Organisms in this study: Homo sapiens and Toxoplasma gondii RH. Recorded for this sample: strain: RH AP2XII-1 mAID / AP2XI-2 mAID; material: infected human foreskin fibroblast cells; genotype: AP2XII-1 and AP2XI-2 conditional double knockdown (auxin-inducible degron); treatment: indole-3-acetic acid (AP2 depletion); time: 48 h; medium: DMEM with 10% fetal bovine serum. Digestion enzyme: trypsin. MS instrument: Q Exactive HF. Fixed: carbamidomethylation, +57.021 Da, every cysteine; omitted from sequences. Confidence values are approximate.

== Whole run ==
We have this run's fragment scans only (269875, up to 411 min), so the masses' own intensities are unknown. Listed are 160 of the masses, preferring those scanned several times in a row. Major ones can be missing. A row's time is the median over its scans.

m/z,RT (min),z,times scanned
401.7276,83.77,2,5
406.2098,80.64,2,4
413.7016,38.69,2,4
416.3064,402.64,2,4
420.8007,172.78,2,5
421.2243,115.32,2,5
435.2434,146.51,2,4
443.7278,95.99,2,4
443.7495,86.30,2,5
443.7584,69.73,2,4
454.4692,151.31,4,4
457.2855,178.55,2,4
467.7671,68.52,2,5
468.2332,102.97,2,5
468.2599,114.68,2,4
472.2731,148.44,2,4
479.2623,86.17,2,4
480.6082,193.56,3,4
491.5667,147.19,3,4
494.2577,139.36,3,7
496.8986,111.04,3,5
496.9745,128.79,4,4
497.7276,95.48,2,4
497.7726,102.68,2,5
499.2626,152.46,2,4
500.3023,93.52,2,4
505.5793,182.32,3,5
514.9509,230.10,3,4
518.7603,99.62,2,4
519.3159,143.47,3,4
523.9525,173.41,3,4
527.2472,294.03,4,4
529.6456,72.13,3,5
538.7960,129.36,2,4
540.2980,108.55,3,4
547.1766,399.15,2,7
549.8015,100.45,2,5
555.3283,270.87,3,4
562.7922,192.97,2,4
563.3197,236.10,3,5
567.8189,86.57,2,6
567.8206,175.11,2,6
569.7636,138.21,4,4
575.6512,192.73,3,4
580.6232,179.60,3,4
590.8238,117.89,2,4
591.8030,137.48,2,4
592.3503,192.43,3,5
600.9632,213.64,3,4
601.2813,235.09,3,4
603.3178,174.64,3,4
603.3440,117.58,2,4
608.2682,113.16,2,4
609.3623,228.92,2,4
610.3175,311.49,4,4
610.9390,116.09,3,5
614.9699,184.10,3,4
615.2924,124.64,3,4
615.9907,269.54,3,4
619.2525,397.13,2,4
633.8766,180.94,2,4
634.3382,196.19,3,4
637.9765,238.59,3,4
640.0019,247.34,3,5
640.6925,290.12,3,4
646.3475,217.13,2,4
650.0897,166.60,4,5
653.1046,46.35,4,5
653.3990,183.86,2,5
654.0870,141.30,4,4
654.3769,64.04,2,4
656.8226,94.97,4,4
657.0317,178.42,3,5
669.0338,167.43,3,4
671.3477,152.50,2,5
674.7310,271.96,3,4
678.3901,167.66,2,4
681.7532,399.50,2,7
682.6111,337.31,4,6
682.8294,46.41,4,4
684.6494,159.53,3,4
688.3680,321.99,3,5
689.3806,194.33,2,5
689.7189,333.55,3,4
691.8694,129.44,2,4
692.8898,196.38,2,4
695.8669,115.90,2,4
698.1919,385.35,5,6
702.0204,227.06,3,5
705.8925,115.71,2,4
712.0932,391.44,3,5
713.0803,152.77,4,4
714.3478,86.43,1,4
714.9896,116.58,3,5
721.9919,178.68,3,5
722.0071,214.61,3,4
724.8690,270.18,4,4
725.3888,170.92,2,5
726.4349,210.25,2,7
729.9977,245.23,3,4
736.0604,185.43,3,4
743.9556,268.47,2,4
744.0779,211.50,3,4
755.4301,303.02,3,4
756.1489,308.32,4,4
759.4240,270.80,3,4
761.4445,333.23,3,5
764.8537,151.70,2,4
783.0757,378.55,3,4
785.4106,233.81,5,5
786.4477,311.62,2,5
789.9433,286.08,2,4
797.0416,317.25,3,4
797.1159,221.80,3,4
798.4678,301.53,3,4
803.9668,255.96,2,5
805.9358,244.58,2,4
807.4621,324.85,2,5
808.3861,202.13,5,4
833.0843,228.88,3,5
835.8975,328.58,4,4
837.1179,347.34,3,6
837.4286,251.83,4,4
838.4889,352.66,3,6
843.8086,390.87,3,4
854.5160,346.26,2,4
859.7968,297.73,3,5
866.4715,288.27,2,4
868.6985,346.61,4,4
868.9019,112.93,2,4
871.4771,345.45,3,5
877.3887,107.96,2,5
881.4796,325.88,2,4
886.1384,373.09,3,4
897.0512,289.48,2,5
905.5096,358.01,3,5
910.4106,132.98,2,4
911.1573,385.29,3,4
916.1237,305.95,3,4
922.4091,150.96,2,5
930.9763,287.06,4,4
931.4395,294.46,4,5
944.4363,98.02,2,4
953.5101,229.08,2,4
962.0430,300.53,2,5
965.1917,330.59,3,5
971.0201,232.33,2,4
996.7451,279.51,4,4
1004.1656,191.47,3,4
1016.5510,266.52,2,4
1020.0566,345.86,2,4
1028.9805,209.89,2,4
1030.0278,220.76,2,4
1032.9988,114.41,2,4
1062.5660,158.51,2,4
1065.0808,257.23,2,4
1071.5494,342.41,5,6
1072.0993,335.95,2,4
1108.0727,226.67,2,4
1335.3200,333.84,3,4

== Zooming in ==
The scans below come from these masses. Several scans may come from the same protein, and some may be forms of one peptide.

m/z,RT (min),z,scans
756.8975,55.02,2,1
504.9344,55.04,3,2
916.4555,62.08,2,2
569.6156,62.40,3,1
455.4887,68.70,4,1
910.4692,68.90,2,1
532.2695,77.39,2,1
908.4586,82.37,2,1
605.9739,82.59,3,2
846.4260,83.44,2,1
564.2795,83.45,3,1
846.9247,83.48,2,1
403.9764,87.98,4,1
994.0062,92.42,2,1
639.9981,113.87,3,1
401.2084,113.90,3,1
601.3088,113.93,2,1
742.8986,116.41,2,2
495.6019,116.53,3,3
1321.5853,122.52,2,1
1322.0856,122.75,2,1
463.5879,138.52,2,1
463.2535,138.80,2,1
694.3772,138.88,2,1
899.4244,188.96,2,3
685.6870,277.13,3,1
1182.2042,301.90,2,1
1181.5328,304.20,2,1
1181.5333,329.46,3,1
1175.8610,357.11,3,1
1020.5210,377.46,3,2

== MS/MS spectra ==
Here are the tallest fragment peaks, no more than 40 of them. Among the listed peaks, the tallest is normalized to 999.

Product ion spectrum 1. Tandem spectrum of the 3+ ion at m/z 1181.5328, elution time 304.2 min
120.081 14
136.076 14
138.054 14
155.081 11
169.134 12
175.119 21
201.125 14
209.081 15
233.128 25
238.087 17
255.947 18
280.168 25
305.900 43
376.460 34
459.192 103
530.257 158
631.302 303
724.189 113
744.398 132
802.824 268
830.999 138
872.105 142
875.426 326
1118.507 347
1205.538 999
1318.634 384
Plausible peptides:
1. LMSPYWDSHM(+15.99)SIPVMDWMLSNEMITPEER as its M+1 isotope (confidence 25%)
2. LM(+15.99)SPYWDSHMSIPVMDWMLSNEMITPEER as its M+1 isotope (confidence 25%)
3. LMSPYWDSHMSIPVM(+15.99)DWMLSNEMITPEER as its M+1 isotope (confidence 25%)
4. LMSPYWDSHMSIPVMDWM(+15.99)LSNEMITPEER as its M+1 isotope (confidence 5%)
Positional isomers that this scan does not fully resolve.
Labelled peaks (best match): 1205.54: y10, 1318.63: y11, 1118.51: y9, 875.43: y7, 631.30: y5, 530.26: y4, 744.40: y6, 175.12: y1, 136.08: imm(Y), 201.13: internal SI

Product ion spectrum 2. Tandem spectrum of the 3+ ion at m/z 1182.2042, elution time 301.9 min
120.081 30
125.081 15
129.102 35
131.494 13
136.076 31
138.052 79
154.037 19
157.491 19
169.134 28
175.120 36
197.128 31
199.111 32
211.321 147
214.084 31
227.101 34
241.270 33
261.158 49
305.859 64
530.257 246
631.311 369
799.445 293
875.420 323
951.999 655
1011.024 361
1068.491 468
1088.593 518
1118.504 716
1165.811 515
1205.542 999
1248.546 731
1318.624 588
Plausible peptides:
1. LMSPYWDSHMSIPVM(+15.99)DWMLSNEMITPEER as its M+3 isotope (confidence 25%)
2. LMSPYWDSHM(+15.99)SIPVMDWMLSNEMITPEER as its M+3 isotope (confidence 20%)
3. LMSPYWDSHMSIPVMDWM(+15.99)LSNEMITPEER as its M+3 isotope (confidence 20%)
4. LM(+15.99)SPYWDSHMSIPVMDWMLSNEMITPEER as its M+3 isotope (confidence 20%)
Positional isomers that this scan does not fully resolve.
Labelled peaks (best match): 1205.54: y10, 1118.50: y9, 1318.62: y11, 631.31: y5, 875.42: y7, 530.26: y4, 175.12: y1, 227.10: internal PE, 197.13: internal PV, 136.08: imm(Y), 169.13: internal PV-CO

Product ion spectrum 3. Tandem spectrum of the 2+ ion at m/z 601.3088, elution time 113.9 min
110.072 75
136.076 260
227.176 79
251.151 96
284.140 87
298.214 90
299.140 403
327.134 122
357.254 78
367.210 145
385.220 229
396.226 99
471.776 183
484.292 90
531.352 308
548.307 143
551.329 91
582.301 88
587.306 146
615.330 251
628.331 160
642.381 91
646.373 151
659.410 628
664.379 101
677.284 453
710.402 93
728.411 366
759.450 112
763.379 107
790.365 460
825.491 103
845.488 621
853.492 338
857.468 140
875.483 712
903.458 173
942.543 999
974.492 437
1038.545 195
Plausible peptides:
1. YYFLMVHTK (confidence 99%)
Labelled peaks: 875.48: y7, 299.14: a2, 728.41: y6, 136.08: imm(Y), 615.33: y5, 385.22: y3, 1038.55: y8, 367.21: y3-H2O, 857.47: y7-H2O, 327.13: b2, 710.40: y6-H2O, 484.29: y4, 110.07: imm(H)

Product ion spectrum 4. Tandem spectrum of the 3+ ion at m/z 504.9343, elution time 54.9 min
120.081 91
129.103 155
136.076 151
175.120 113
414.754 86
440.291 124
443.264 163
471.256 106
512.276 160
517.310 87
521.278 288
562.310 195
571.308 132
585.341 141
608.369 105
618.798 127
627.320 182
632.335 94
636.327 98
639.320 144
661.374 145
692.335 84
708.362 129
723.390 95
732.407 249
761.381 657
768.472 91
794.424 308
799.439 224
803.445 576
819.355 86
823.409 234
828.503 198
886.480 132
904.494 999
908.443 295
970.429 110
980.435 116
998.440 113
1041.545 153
Plausible peptides:
1. AAVETHTAAQCILK (confidence 90%)
Labelled peaks: 904.49: y8, 803.45: y7, 521.28: y9^2, 732.41: y6, 627.32: y11-H2O^2, 512.28: y9-H2O^2, 129.10: y1-H2O, 1041.55: y9, 661.37: y5, 886.48: y8-H2O, 618.80: b12-NH3^2, 636.33: y11^2, 692.34: b7-H2O

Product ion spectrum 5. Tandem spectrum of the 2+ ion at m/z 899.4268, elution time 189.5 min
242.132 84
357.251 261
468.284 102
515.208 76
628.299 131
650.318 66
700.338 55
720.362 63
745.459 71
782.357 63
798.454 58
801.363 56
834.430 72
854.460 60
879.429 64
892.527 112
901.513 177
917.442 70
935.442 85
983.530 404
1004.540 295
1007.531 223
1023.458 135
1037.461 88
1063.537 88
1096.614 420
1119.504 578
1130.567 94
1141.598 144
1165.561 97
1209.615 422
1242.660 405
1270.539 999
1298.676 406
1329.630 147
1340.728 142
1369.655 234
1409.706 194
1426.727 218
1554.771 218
Plausible peptides:
1. IGEECDSDFFLQPLK (confidence 90%)
Labelled peaks: 1209.62: y10, 357.25: y3, 1369.66: y11, 892.53: y7, 468.28: y4-NH3, 745.46: y6

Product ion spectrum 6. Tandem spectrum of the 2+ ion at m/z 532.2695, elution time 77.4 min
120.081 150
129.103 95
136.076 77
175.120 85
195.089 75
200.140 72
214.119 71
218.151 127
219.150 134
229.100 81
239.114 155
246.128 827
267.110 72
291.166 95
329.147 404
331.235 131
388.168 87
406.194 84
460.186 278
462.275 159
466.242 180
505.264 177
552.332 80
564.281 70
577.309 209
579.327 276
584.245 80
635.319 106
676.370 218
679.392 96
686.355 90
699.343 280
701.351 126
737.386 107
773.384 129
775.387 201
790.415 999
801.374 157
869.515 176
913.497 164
Plausible peptides:
1. CINVDMIAK (confidence 99%)
Labelled peaks: 790.42: y7, 246.13: a2, 329.15: internal NVD, 460.19: internal NVDM, 676.37: y6, 577.31: y5, 462.28: y4, 331.24: y3, 773.38: y7-NH3, 218.15: y2, 129.10: y1-H2O, 388.17: b3, 584.25: b5-H2O, 200.14: y2-H2O, 214.12: internal NV

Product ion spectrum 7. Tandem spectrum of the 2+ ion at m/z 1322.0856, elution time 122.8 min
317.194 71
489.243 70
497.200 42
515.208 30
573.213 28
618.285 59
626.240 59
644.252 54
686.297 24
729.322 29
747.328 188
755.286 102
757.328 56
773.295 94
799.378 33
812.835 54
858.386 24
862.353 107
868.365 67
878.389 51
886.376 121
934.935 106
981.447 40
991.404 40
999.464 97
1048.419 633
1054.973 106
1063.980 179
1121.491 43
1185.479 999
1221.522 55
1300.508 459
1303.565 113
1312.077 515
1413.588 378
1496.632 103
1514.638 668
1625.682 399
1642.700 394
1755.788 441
Plausible peptides:
1. EAAQDEELLQTLDHGEDEEGDAAR as its M+2 isotope (confidence 99%)
Labelled peaks: 1185.48: y11, 1514.64: y14, 1048.42: y10, 1312.08: precursor-H2O^2, 1300.51: y12, 1755.79: y16, 1625.68: y15-NH3, 1642.70: y15, 1413.59: y13, 747.33: y7, 1063.98: y19^2, 886.38: b8, 862.35: y8, 934.94: y17^2, 1054.97: y19-H2O^2, 1496.63: y14-H2O, 755.29: b7-H2O, 999.46: b9, 773.30: b7, 317.19: y3, 489.24: y5, 868.37: b8-H2O, 618.29: y6, 626.24: b6-H2O, 644.25: b6, 878.39: y16^2, 1121.49: y20^2, 497.20: b5-H2O, 991.40: y9, 981.45: b9-H2O, 515.21: b5, 729.32: y7-H2O, 858.39: a8

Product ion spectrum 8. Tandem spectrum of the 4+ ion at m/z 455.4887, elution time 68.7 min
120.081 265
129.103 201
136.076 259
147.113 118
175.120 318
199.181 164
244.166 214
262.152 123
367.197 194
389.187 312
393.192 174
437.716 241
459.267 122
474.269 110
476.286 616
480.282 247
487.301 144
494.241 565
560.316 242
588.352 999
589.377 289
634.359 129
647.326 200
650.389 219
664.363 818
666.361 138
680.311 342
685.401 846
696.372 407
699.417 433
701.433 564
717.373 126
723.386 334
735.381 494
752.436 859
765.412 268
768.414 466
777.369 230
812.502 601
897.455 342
Plausible peptides:
1. KDHQGNPPLPAGLTMSR (confidence 99%)
Labelled peaks: 476.29: internal PPLPA, 494.24: y4, 735.38: y7, 680.31: b6, 175.12: y1, 389.19: b7^2, 437.72: b8^2, 777.37: b7, 647.33: y6-NH3, 393.19: y3, 717.37: y7-H2O, 262.15: y2
Probable second peptide in the scan: LIGALEAHTNGLR/3 at m/z 455.59, with 459.27: y4, 560.32: y5, 768.41: y7, 897.46: y8

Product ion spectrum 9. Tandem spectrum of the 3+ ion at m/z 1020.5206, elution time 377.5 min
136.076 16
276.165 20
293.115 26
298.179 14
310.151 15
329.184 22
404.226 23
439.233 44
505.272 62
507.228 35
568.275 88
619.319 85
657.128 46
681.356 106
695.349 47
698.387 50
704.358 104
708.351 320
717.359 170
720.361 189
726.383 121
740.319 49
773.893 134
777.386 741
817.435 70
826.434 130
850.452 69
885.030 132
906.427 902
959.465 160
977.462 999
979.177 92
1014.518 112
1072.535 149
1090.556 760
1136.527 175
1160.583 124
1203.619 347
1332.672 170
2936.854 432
Plausible peptides:
1. QSLQQLQYM(+15.99)LTTLYELLAEGTNTQTR (confidence 99%)
Labelled peaks: 977.46: y9, 906.43: y8, 1090.56: y10, 777.39: y7, 1203.62: y11, 720.36: y6, 1136.53: b9, 1332.67: y12, 959.47: y9-H2O, 1072.54: y10-H2O, 826.43: b7, 1014.52: precursor-H2O^3, 681.36: b6-NH3, 568.28: b5-NH3, 619.32: y5, 505.27: y4, 698.39: b6, 439.23: b4-H2O, 293.12: internal YE, 404.23: y3, 329.18: b3, 276.17: y2, 136.08: imm(Y)

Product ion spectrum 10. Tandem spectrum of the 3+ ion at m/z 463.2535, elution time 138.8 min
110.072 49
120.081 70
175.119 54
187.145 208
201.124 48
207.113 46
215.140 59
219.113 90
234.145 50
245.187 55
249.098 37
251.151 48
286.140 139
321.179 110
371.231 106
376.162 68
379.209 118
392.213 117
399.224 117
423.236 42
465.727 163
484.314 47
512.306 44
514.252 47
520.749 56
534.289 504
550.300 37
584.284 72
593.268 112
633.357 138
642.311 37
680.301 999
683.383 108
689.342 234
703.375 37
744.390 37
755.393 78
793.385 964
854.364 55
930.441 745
Plausible peptides:
1. LGDILDQVAAASSK (confidence 99%)
Labelled peaks: 534.29: y6, 286.14: b3, 633.36: y7, 399.22: b4, 392.21: y4, 321.18: y3, 371.23: a4, 755.39: b7, 234.15: y2, 484.31: a5, 512.31: b5, 744.39: y8-NH3

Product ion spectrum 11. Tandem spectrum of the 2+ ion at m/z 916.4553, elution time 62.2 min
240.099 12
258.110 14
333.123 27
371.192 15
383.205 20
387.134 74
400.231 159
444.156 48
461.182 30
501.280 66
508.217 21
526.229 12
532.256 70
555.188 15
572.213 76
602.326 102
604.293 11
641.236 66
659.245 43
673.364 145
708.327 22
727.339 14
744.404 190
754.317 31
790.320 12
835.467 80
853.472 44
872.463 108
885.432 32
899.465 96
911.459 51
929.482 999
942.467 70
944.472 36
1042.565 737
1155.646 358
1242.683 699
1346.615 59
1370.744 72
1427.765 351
Plausible peptides:
1. EQM(+15.99)GQSLLGQAATTPAGR (confidence 99%)
Labelled peaks: 929.48: y10, 1042.57: y11, 1242.68: y13, 1155.65: y12, 1427.77: y15, 744.40: y8, 400.23: y4, 673.36: y7, 872.46: y9, 602.33: y6, 572.21: b5-H2O, 387.13: b3-H2O, 1370.74: y14, 501.28: y5, 444.16: b4-H2O, 659.25: b6-H2O, 461.18: internal QM(+15.99)GQ, 333.12: internal QM(+15.99)G, 383.21: y4-NH3, 371.19: internal ATTP, 258.11: b2, 526.23: b5-CH4SO, 240.10: b2-H2O

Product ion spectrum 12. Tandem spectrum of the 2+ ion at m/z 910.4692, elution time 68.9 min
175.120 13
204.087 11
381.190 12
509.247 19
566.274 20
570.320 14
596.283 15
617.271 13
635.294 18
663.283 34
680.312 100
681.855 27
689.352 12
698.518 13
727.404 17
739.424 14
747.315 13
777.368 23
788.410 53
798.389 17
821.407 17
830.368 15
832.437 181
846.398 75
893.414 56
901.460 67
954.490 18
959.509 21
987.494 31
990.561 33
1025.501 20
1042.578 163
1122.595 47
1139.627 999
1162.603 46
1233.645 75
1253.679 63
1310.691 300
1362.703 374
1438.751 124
Plausible peptides:
1. KDHQGNPPLPAGLTMSR as its M+1 isotope (confidence 99%)
Labelled peaks: 1139.63: y11, 1310.69: y13, 832.44: y8, 1042.58: y10, 1438.75: y14, 680.31: b6, 901.46: precursor-NH3^2, 1253.68: y12, 788.41: y15^2, 1122.60: y11-NH3, 663.28: b6-NH3, 987.49: b9, 777.37: b7, 959.51: a9, 566.27: b5, 509.25: b4, 570.32: y11^2, 175.12: y1, 381.19: b3

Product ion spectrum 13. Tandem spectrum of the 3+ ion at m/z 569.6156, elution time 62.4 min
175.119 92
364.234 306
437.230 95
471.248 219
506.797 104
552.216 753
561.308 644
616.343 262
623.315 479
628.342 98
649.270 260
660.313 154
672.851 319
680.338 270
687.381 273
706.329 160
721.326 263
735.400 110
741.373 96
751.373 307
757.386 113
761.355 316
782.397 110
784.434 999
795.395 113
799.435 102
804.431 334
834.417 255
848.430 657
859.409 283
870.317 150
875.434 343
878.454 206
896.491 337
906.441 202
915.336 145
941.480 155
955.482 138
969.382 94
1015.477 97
Plausible peptides:
1. DHQGNPPLPAGLTM(+15.99)SR (confidence 90%)
Labelled peaks: 784.43: y8-CH4SO, 552.22: b5, 848.43: y8, 623.32: y5, 751.37: y7, 859.41: b8, 687.38: y7-CH4SO, 680.34: y6, 616.34: y6-CH4SO, 649.27: b6, 175.12: y1

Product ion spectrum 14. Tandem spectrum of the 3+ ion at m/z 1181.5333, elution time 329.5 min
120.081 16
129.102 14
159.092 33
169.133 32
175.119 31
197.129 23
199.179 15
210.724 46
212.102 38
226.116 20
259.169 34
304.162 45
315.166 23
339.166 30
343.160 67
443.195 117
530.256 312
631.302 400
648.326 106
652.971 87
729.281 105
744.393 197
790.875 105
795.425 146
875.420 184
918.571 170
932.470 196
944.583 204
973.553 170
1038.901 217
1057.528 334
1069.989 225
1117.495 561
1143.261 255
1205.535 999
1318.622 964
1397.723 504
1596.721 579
Plausible peptides:
1. LMSPYWDSHMSIPVM(+15.99)DWMLSNEMITPEER as its M+1 isotope (confidence 30%)
2. LMSPYWDSHM(+15.99)SIPVMDWMLSNEMITPEER as its M+1 isotope (confidence 20%)
3. LMSPYWDSHMSIPVMDWM(+15.99)LSNEMITPEER as its M+1 isotope (confidence 15%)
4. LM(+15.99)SPYWDSHMSIPVMDWMLSNEMITPEER as its M+1 isotope (confidence 15%)
Positional isomers that this scan does not fully resolve.
Labelled peaks (best match): 1205.54: y10, 1318.62: y11, 1596.72: y26-H2O^2, 1117.50: b9, 631.30: y5, 530.26: y4, 744.39: y6, 875.42: y7, 304.16: y2, 159.09: imm(W), 169.13: internal PV-CO, 175.12: y1, 315.17: internal LSN, 197.13: internal PV

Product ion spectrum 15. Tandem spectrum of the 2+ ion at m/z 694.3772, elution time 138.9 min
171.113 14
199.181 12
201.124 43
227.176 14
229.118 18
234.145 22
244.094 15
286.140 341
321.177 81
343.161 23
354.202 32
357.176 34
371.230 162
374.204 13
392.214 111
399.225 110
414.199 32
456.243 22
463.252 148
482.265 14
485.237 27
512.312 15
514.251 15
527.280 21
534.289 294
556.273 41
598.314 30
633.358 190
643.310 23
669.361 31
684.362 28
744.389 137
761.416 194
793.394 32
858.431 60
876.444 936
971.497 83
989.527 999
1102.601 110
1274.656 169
The same neutral mass as scan 10, in a different charge state and at about the same time. The peaks in common include that scan's b3, b4, b5, y2, y3, y4, y6 and y7.
Plausible peptides:
1. LGDILDQVAAASSK (confidence 99%)
Labelled peaks: 989.53: y10, 876.44: y9, 286.14: b3, 534.29: y6, 761.42: y8, 633.36: y7, 1274.66: y13, 371.23: a4, 463.25: y5, 744.39: y8-NH3, 392.21: y4, 399.23: b4, 321.18: y3, 858.43: y9-H2O, 201.12: internal DI-CO, 357.18: internal LDQ, 414.20: internal DQVA, 343.16: internal DQV, 234.15: y2, 456.24: internal LDQV, 229.12: internal DI, 512.31: b5, 244.09: internal DQ, 171.11: b2, 227.18: internal IL, 374.20: y4-H2O, 199.18: internal IL-CO

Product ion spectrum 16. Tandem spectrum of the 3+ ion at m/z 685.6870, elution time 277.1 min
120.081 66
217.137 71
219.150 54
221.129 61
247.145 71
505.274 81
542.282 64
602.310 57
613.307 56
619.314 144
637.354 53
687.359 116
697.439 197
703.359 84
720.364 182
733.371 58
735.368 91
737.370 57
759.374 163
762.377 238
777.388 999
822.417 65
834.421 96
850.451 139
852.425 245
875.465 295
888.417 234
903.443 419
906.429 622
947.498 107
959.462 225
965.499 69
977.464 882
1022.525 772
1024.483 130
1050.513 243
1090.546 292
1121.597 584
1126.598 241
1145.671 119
Compared with scan 9, the neutral mass is about 1004.50 Da lighter. Shared peaks include scan 9's y4, y5, y6, y7, y8, y9 and y10.
Plausible peptides:
1. MLTTLYELLAEGTNTQTR (confidence 90%)
Labelled peaks: 777.39: y7, 977.46: y9, 906.43: y8, 1090.55: y10, 852.43: b7, 888.42: y8-H2O, 959.46: y9-H2O, 720.36: y6, 759.37: y7-H2O, 619.31: y5, 947.50: b8-H2O, 505.27: y4, 217.14: a2, 965.50: b8

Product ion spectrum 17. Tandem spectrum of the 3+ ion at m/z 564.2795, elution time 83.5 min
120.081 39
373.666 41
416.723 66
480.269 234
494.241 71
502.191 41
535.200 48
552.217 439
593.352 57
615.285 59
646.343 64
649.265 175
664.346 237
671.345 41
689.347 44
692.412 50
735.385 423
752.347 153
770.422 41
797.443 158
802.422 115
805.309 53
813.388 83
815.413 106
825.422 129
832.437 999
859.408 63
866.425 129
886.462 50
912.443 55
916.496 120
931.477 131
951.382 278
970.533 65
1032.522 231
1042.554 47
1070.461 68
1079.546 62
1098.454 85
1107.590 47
Compared with scan 13, the neutral mass is about 16.01 Da lighter. The peaks in common include scan 13's b5, b6 and b8. Shifted by that mass: that scan's y6 to 664.35, y8 to 832.44.
Plausible peptides:
1. DHQGNPPLPAGLTMSR (confidence 90%)
Labelled peaks: 832.44: y8, 552.22: b5, 735.39: y7, 664.35: y6, 649.27: b6, 815.41: y8-NH3, 494.24: y4, 416.72: y8^2, 646.34: y6-H2O, 859.41: b8, 373.67: b7^2

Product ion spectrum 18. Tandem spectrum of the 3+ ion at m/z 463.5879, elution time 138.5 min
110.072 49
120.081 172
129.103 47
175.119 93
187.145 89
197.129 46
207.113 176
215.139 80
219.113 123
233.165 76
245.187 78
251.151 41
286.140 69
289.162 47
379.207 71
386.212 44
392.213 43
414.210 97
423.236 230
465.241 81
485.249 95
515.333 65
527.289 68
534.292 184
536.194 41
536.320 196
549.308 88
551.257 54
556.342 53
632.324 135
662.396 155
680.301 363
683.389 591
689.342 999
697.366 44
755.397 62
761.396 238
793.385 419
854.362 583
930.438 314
Plausible peptides:
1. LGDILDQVAAASSK as its M+1 isotope (confidence 70%)
Labelled peaks: 534.29: y6, 286.14: b3, 755.40: b7, 129.10: y1-H2O, 392.21: y4

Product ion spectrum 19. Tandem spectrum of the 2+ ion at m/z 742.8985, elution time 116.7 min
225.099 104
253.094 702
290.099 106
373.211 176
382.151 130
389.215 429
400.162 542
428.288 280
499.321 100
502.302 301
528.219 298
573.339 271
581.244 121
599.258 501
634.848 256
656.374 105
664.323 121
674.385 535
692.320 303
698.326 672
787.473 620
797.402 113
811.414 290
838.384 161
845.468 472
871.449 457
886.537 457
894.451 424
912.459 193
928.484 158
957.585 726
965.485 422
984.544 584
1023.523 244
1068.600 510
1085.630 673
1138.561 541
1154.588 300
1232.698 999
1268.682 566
Plausible peptides:
1. DHFQAVITAIGQGK (confidence 99%)
Labelled peaks: 1232.70: y12, 957.59: y10, 253.09: b2, 1085.63: y11, 698.33: b6, 787.47: y8, 400.16: b3, 674.39: y7, 1068.60: y11-NH3, 599.26: b5, 886.54: y9, 389.22: y4, 894.45: b8-H2O, 965.49: b9-H2O, 502.30: y5, 528.22: b4, 811.41: b7, 573.34: y6, 912.46: b8, 382.15: b3-H2O, 581.24: b5-H2O, 656.37: y7-H2O, 225.10: a2

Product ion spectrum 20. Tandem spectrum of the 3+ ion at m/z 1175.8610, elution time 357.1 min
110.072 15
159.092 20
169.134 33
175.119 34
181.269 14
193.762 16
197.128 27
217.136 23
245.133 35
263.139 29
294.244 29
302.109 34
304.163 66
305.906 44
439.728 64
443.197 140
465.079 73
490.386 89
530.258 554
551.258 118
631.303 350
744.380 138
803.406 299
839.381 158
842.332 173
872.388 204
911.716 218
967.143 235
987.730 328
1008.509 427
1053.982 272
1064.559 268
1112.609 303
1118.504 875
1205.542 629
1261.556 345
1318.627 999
Plausible peptides:
1. LMSPYWDSHMSIPVMDWMLSNEMITPEER (confidence 90%)
Labelled peaks: 1318.63: y11, 1118.50: y9, 1205.54: y10, 530.26: y4, 631.30: y5, 1261.56: b21^2, 443.20: internal PVMD, 744.38: y6, 551.26: y9-NH3^2, 304.16: y2, 245.13: b2, 175.12: y1, 169.13: internal PV-CO, 197.13: internal PV, 217.14: a2, 159.09: imm(W), 110.07: imm(H)

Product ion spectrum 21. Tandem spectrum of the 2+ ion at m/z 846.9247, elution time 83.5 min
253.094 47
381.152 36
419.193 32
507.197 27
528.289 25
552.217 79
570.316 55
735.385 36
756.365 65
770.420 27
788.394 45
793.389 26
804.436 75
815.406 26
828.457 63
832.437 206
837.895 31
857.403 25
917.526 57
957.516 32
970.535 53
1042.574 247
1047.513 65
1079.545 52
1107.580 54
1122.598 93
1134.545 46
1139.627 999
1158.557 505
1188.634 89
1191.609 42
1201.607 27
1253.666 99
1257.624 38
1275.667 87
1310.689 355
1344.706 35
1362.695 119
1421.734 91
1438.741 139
Plausible peptides:
1. DHQGNPPLPAGLTMSR as its M+2 isotope (confidence 99%)
Labelled peaks: 1139.63: y11, 1310.69: y13, 1042.57: y10, 832.44: y8, 1438.74: y14, 1253.67: y12, 1122.60: y11-NH3, 1421.73: y14-NH3, 552.22: b5, 570.32: y11^2, 253.09: b2, 381.15: b3, 735.39: y7, 815.41: y8-NH3

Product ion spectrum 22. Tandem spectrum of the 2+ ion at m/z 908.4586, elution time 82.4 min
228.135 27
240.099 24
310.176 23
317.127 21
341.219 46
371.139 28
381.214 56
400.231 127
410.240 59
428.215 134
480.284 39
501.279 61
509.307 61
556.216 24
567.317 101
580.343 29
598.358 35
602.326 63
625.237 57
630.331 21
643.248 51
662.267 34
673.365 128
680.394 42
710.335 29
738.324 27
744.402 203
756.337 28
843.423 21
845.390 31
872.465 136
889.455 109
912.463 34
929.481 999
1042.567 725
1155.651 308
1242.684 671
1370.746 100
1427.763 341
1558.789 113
Compared with scan 11, this peptide measures about 15.99 Da lighter. The peaks in common include scan 11's y8, y9, y10, y11, y12, y13, y14 and y15.
Plausible peptides:
1. EQMGQSLLGQAATTPAGR (confidence 99%)
Labelled peaks: 929.48: y10, 1042.57: y11, 1242.68: y13, 1427.76: y15, 1155.65: y12, 744.40: y8, 872.47: y9, 673.37: y7, 400.23: y4, 1370.75: y14, 602.33: y6, 501.28: y5, 643.25: b6-H2O, 912.46: y10-NH3, 756.34: b7-H2O, 371.14: b3-H2O, 240.10: b2-H2O, 556.22: b5-H2O, 317.13: internal QMG

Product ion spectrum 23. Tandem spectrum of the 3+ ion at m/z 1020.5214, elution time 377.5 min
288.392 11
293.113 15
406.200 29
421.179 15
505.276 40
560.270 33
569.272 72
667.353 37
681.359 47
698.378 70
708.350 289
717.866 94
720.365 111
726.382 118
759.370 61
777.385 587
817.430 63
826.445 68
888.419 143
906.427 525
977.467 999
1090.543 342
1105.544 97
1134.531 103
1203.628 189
Same precursor as scan 9 and at about the same time. Recurring here: that scan's b7, y4, y6, y7, y8, y9, y10 and y11.
Plausible peptides:
1. QSLQQLQYM(+15.99)LTTLYELLAEGTNTQTR (confidence 90%)
Labelled peaks: 977.47: y9, 777.39: y7, 906.43: y8, 1090.54: y10, 1203.63: y11, 888.42: y8-H2O, 720.37: y6, 698.38: b6, 826.45: b7, 759.37: y7-H2O, 681.36: b6-NH3, 505.28: y4, 406.20: internal LYE, 293.11: internal YE

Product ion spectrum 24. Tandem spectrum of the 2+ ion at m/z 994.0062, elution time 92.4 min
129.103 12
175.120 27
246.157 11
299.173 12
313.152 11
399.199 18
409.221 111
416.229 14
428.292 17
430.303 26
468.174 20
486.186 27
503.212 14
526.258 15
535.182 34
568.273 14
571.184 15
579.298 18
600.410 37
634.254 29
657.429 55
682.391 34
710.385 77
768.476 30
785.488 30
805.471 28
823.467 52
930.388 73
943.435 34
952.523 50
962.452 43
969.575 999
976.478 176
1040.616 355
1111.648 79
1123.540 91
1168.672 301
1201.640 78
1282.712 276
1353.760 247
Plausible peptides:
1. VSDSNMANGAAPSQGGLGLIK (confidence 99%)
Labelled peaks: 969.58: y10, 1040.62: y11, 1168.67: y13, 1282.71: y14, 1353.76: y15, 1111.65: y12, 657.43: y7, 600.41: y6, 785.49: y8, 634.25: b6, 486.19: b5-NH3, 430.30: y4, 503.21: b5, 129.10: y1-H2O, 313.15: internal PSQ

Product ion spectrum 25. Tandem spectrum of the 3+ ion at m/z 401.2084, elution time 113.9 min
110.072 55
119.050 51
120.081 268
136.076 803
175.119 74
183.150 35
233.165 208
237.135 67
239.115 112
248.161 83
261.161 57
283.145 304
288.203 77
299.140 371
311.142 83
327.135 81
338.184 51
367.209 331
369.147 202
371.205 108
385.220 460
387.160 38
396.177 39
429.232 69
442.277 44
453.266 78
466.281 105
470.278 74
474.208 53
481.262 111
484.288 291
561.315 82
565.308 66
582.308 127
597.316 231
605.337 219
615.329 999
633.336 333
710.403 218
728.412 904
The same neutral mass as scan 3, in a different charge state and at about the same time. Recurring here: scan 3's b2, y3, y4, y5 and y6.
Plausible peptides:
1. YYFLMVHTK (confidence 99%)
Labelled peaks: 615.33: y5, 728.41: y6, 136.08: imm(Y), 385.22: y3, 299.14: a2, 367.21: y3-H2O, 283.15: internal YF-CO, 484.29: y4, 120.08: imm(F), 597.32: y5-H2O, 710.40: y6-H2O, 233.17: internal FL-CO, 239.12: internal HT, 481.26: internal LMVH, 466.28: y4-H2O, 311.14: internal YF, 248.16: y2, 327.14: b2, 237.14: internal VH, 261.16: internal FL, 110.07: imm(H), 474.21: b3, 338.18: internal VHT

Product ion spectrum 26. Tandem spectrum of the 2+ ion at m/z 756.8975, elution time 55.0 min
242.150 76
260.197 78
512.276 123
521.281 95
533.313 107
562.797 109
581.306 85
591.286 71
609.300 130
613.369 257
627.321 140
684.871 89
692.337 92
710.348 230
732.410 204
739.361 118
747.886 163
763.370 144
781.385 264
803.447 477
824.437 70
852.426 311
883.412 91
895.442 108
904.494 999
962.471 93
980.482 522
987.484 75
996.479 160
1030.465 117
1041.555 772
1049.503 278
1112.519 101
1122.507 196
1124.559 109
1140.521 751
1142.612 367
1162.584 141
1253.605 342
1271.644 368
The same neutral mass as scan 4, at another charge and at about the same time. Shared peaks include that scan's y6, y7, y8, y9 and y9^2.
Plausible peptides:
1. AAVETHTAAQCILK (confidence 99%)
Labelled peaks: 904.49: y8, 1041.56: y9, 1140.52: b11, 980.48: b10, 803.45: y7, 1271.64: y11, 1142.61: y10, 1253.61: b12, 852.43: b9, 781.39: b8, 710.35: b7, 732.41: y6, 1122.51: b11-H2O, 747.89: precursor-H2O^2, 763.37: b8-H2O, 627.32: y11-H2O^2, 609.30: b6, 512.28: y9-H2O^2, 562.80: y10-H2O^2, 533.31: y4, 1112.52: a11, 521.28: y9^2, 962.47: b10-H2O, 692.34: b7-H2O, 581.31: a6, 260.20: y2, 242.15: b3, 591.29: b6-H2O

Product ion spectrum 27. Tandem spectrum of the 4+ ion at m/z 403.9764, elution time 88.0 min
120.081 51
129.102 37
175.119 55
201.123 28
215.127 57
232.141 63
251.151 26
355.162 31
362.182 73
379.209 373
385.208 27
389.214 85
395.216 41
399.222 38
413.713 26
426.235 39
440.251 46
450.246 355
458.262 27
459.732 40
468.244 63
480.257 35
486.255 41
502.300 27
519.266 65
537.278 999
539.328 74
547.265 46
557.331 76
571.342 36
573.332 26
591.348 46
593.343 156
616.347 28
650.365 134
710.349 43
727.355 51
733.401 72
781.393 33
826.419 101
Compared with scan 19, this peptide measures about 128.09 Da heavier. Shared peaks include that scan's y4, y5 and y6. Moved by the same mass: that scan's b5 to 727.36 (b6 here), b6 to 826.42 (b7 here).
Plausible peptides:
1. KDHFQAVITAIGQGK (confidence 90%)
Labelled peaks: 826.42: b7, 389.21: y4, 727.36: b6, 120.08: imm(F), 129.10: y1-H2O, 502.30: y5, 413.71: b7^2, 573.33: y6

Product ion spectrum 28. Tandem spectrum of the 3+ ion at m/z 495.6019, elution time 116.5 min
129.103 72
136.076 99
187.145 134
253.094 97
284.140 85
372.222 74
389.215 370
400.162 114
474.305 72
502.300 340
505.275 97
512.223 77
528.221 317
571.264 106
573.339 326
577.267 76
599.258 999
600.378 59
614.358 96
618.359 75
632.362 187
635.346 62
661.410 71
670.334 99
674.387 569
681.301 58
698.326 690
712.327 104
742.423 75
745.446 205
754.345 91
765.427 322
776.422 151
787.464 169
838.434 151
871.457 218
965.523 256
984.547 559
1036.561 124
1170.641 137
The same neutral mass as scan 19, at another charge and at about the same time. The peaks in common include scan 19's b4, b5, b6, y4, y5, y6, y7 and y8.
Plausible peptides:
1. DHFQAVITAIGQGK (confidence 99%)
Labelled peaks: 599.26: b5, 698.33: b6, 674.39: y7, 389.22: y4, 502.30: y5, 573.34: y6, 528.22: b4, 787.46: y8, 400.16: b3, 571.26: a5, 670.33: a6, 253.09: b2, 129.10: y1-H2O, 681.30: b6-NH3

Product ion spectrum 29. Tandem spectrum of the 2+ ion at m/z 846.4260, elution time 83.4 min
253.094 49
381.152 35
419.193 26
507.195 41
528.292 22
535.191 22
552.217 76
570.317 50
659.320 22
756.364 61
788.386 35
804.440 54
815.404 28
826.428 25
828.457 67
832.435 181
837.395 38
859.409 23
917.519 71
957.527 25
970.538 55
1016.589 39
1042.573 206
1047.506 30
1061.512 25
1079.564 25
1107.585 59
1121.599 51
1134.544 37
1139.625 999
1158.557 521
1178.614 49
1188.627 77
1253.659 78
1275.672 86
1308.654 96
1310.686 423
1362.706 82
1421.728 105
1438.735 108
Plausible peptides:
1. DHQGNPPLPAGLTMSR as its M+1 isotope (confidence 90%)
Labelled peaks: 1139.63: y11, 1310.69: y13, 1042.57: y10, 832.44: y8, 1421.73: y14-NH3, 1253.66: y12, 552.22: b5, 570.32: y11^2, 253.09: b2, 381.15: b3, 815.40: y8-NH3, 859.41: b8, 535.19: b5-NH3

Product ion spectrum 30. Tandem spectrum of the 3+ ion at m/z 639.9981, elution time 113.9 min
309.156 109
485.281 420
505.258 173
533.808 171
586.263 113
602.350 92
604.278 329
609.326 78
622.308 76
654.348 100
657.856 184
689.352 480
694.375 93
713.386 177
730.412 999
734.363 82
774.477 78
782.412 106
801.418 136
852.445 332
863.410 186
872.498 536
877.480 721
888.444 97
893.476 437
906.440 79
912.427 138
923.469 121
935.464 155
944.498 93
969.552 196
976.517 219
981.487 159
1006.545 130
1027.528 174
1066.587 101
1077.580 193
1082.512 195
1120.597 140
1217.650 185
Plausible peptides:
1. VQM(+15.99)SAAPPNLYQQVIDK (confidence 90%)
Labelled peaks: 730.41: y6, 893.48: y7, 604.28: b6, 1217.65: y10, 657.86: y11^2, 713.39: y6-NH3, 1120.60: y9, 912.43: b9, 1006.55: y8, 586.26: b6-H2O, 309.16: internal PPN, 602.35: y5, 609.33: y10^2

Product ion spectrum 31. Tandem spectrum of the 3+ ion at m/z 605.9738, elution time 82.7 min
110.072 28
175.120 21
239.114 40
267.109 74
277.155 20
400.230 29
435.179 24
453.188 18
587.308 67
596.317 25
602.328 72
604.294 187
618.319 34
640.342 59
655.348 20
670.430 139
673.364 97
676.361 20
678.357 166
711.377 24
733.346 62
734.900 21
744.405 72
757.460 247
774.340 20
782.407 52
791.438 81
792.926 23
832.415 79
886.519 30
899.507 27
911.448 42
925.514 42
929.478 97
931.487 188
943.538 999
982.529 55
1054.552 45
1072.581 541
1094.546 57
The same neutral mass as scan 22, in a different charge state and at about the same time. Recurring here: that scan's y4, y6, y7, y8 and y10.
Plausible peptides:
1. EQMGQSLLGQAATTPAGR (confidence 90%)
Labelled peaks: 673.36: y7, 929.48: y10, 744.41: y8, 602.33: y6, 400.23: y4, 175.12: y1, 774.34: b7, 655.35: y7-H2O

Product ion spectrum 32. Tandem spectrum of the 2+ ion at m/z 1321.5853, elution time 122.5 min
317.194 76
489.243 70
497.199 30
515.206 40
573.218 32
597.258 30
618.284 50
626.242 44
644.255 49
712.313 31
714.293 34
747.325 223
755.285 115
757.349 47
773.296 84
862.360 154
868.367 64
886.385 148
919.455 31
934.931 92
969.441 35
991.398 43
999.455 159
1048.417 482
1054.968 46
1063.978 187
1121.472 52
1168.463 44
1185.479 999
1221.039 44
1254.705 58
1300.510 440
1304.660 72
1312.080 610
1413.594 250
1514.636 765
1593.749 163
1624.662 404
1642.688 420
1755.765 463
Plausible peptides:
1. EAAQDEELLQTLDHGEDEEGDAAR as its M+1 isotope (confidence 99%)
Labelled peaks: 1185.48: y11, 1514.64: y14, 1312.08: precursor-H2O^2, 1048.42: y10, 1755.77: y16, 1300.51: y12, 1642.69: y15, 1624.66: y15-H2O, 1413.59: y13, 747.33: y7, 1063.98: y19^2, 1593.75: b14, 999.46: b9, 862.36: y8, 886.39: b8, 755.29: b7-H2O, 934.93: y17^2, 773.30: b7, 317.19: y3, 489.24: y5, 868.37: b8-H2O, 1121.47: y20^2, 618.28: y6, 644.26: b6, 1054.97: y19-H2O^2, 626.24: b6-H2O, 1221.04: y22^2, 1168.46: y11-NH3, 991.40: y9, 515.21: b5, 497.20: b5-H2O

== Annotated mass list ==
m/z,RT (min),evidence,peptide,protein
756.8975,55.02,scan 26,AAVETHTAAQCILK,Eukaryotic translation initiation factor 3 subunit E (B6KDN0)
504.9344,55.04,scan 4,AAVETHTAAQCILK,Eukaryotic translation initiation factor 3 subunit E (B6KDN0)
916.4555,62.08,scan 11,EQM(+15.99)GQSLLGQAATTPAGR,Eukaryotic translation initiation factor 3 subunit E (B6KDN0)
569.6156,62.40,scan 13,DHQGNPPLPAGLTM(+15.99)SR,Eukaryotic translation initiation factor 3 subunit E (B6KDN0)
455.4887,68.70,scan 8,KDHQGNPPLPAGLTMSR,Eukaryotic translation initiation factor 3 subunit E (B6KDN0)
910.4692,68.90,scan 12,KDHQGNPPLPAGLTMSR as its M+1 isotope,Eukaryotic translation initiation factor 3 subunit E (B6KDN0)
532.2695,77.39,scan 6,CINVDMIAK,Eukaryotic translation initiation factor 3 subunit E (B6KDN0)
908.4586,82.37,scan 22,EQMGQSLLGQAATTPAGR,Eukaryotic translation initiation factor 3 subunit E (B6KDN0)
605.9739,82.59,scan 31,EQMGQSLLGQAATTPAGR,Eukaryotic translation initiation factor 3 subunit E (B6KDN0)
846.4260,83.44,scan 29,DHQGNPPLPAGLTMSR as its M+1 isotope,Eukaryotic translation initiation factor 3 subunit E (B6KDN0)
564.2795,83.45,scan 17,DHQGNPPLPAGLTMSR,Eukaryotic translation initiation factor 3 subunit E (B6KDN0)
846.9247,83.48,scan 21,DHQGNPPLPAGLTMSR as its M+2 isotope,Eukaryotic translation initiation factor 3 subunit E (B6KDN0)
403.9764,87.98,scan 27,KDHFQAVITAIGQGK,Eukaryotic translation initiation factor 3 subunit E (B6KDN0)
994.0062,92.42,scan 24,VSDSNMANGAAPSQGGLGLIK,Eukaryotic translation initiation factor 3 subunit E (B6KDN0)
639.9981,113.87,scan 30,VQM(+15.99)SAAPPNLYQQVIDK,Eukaryotic translation initiation factor 3 subunit E (B6KDN0)
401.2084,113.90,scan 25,YYFLMVHTK,Eukaryotic translation initiation factor 3 subunit E (B6KDN0)
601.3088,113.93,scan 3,YYFLMVHTK,Eukaryotic translation initiation factor 3 subunit E (B6KDN0)
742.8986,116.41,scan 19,DHFQAVITAIGQGK,Eukaryotic translation initiation factor 3 subunit E (B6KDN0)
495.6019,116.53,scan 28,DHFQAVITAIGQGK,Eukaryotic translation initiation factor 3 subunit E (B6KDN0)
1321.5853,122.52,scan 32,EAAQDEELLQTLDHGEDEEGDAAR as its M+1 isotope,Eukaryotic translation initiation factor 3 subunit E (B6KDN0)
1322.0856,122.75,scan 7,EAAQDEELLQTLDHGEDEEGDAAR as its M+2 isotope,Eukaryotic translation initiation factor 3 subunit E (B6KDN0)
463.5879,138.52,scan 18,LGDILDQVAAASSK as its M+1 isotope (uncertain),"Eukaryotic translation initiation factor 3 subunit E (B6KDN0), if the peptide is right"
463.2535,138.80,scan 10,LGDILDQVAAASSK,Eukaryotic translation initiation factor 3 subunit E (B6KDN0)
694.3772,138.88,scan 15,LGDILDQVAAASSK,Eukaryotic translation initiation factor 3 subunit E (B6KDN0)
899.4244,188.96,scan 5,IGEECDSDFFLQPLK,Eukaryotic translation initiation factor 3 subunit E (B6KDN0)
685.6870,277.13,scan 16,MLTTLYELLAEGTNTQTR,Eukaryotic translation initiation factor 3 subunit E (B6KDN0)
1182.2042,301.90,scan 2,LMSPYWDSHMSIPVM(+15.99)DWMLSNEMITPEER as its M+3 isotope (site uncertain),Eukaryotic translation initiation factor 3 subunit E (B6KDN0)
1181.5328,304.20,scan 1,LMSPYWDSHM(+15.99)SIPVMDWMLSNEMITPEER as its M+1 isotope (site uncertain),Eukaryotic translation initiation factor 3 subunit E (B6KDN0)
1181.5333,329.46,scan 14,LMSPYWDSHMSIPVM(+15.99)DWMLSNEMITPEER as its M+1 isotope (site uncertain),Eukaryotic translation initiation factor 3 subunit E (B6KDN0)
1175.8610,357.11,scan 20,LMSPYWDSHMSIPVMDWMLSNEMITPEER,Eukaryotic translation initiation factor 3 subunit E (B6KDN0)
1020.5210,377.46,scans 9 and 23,QSLQQLQYM(+15.99)LTTLYELLAEGTNTQTR,Eukaryotic translation initiation factor 3 subunit E (B6KDN0)

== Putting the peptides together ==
- Scans 1, 2, 3, 4, 5, 6, 7, 8, 9, 10, 11, 12, 13, 14, 15, 16, 17, 19, 20, 21, 22, 23, 24, 25, 26, 27, 28, 29, 30, 31 and 32: 16 peptides of Eukaryotic translation initiation factor 3 subunit E (BN1205_020770, B6KDN0, Toxoplasma gondii). These scans cover residues 2-69, 153-178, 212-235, 245-289, 310-318, 365-379, 409-423, 444-452 and 485-501 of its 601 residues. Scan 18 may belong here too.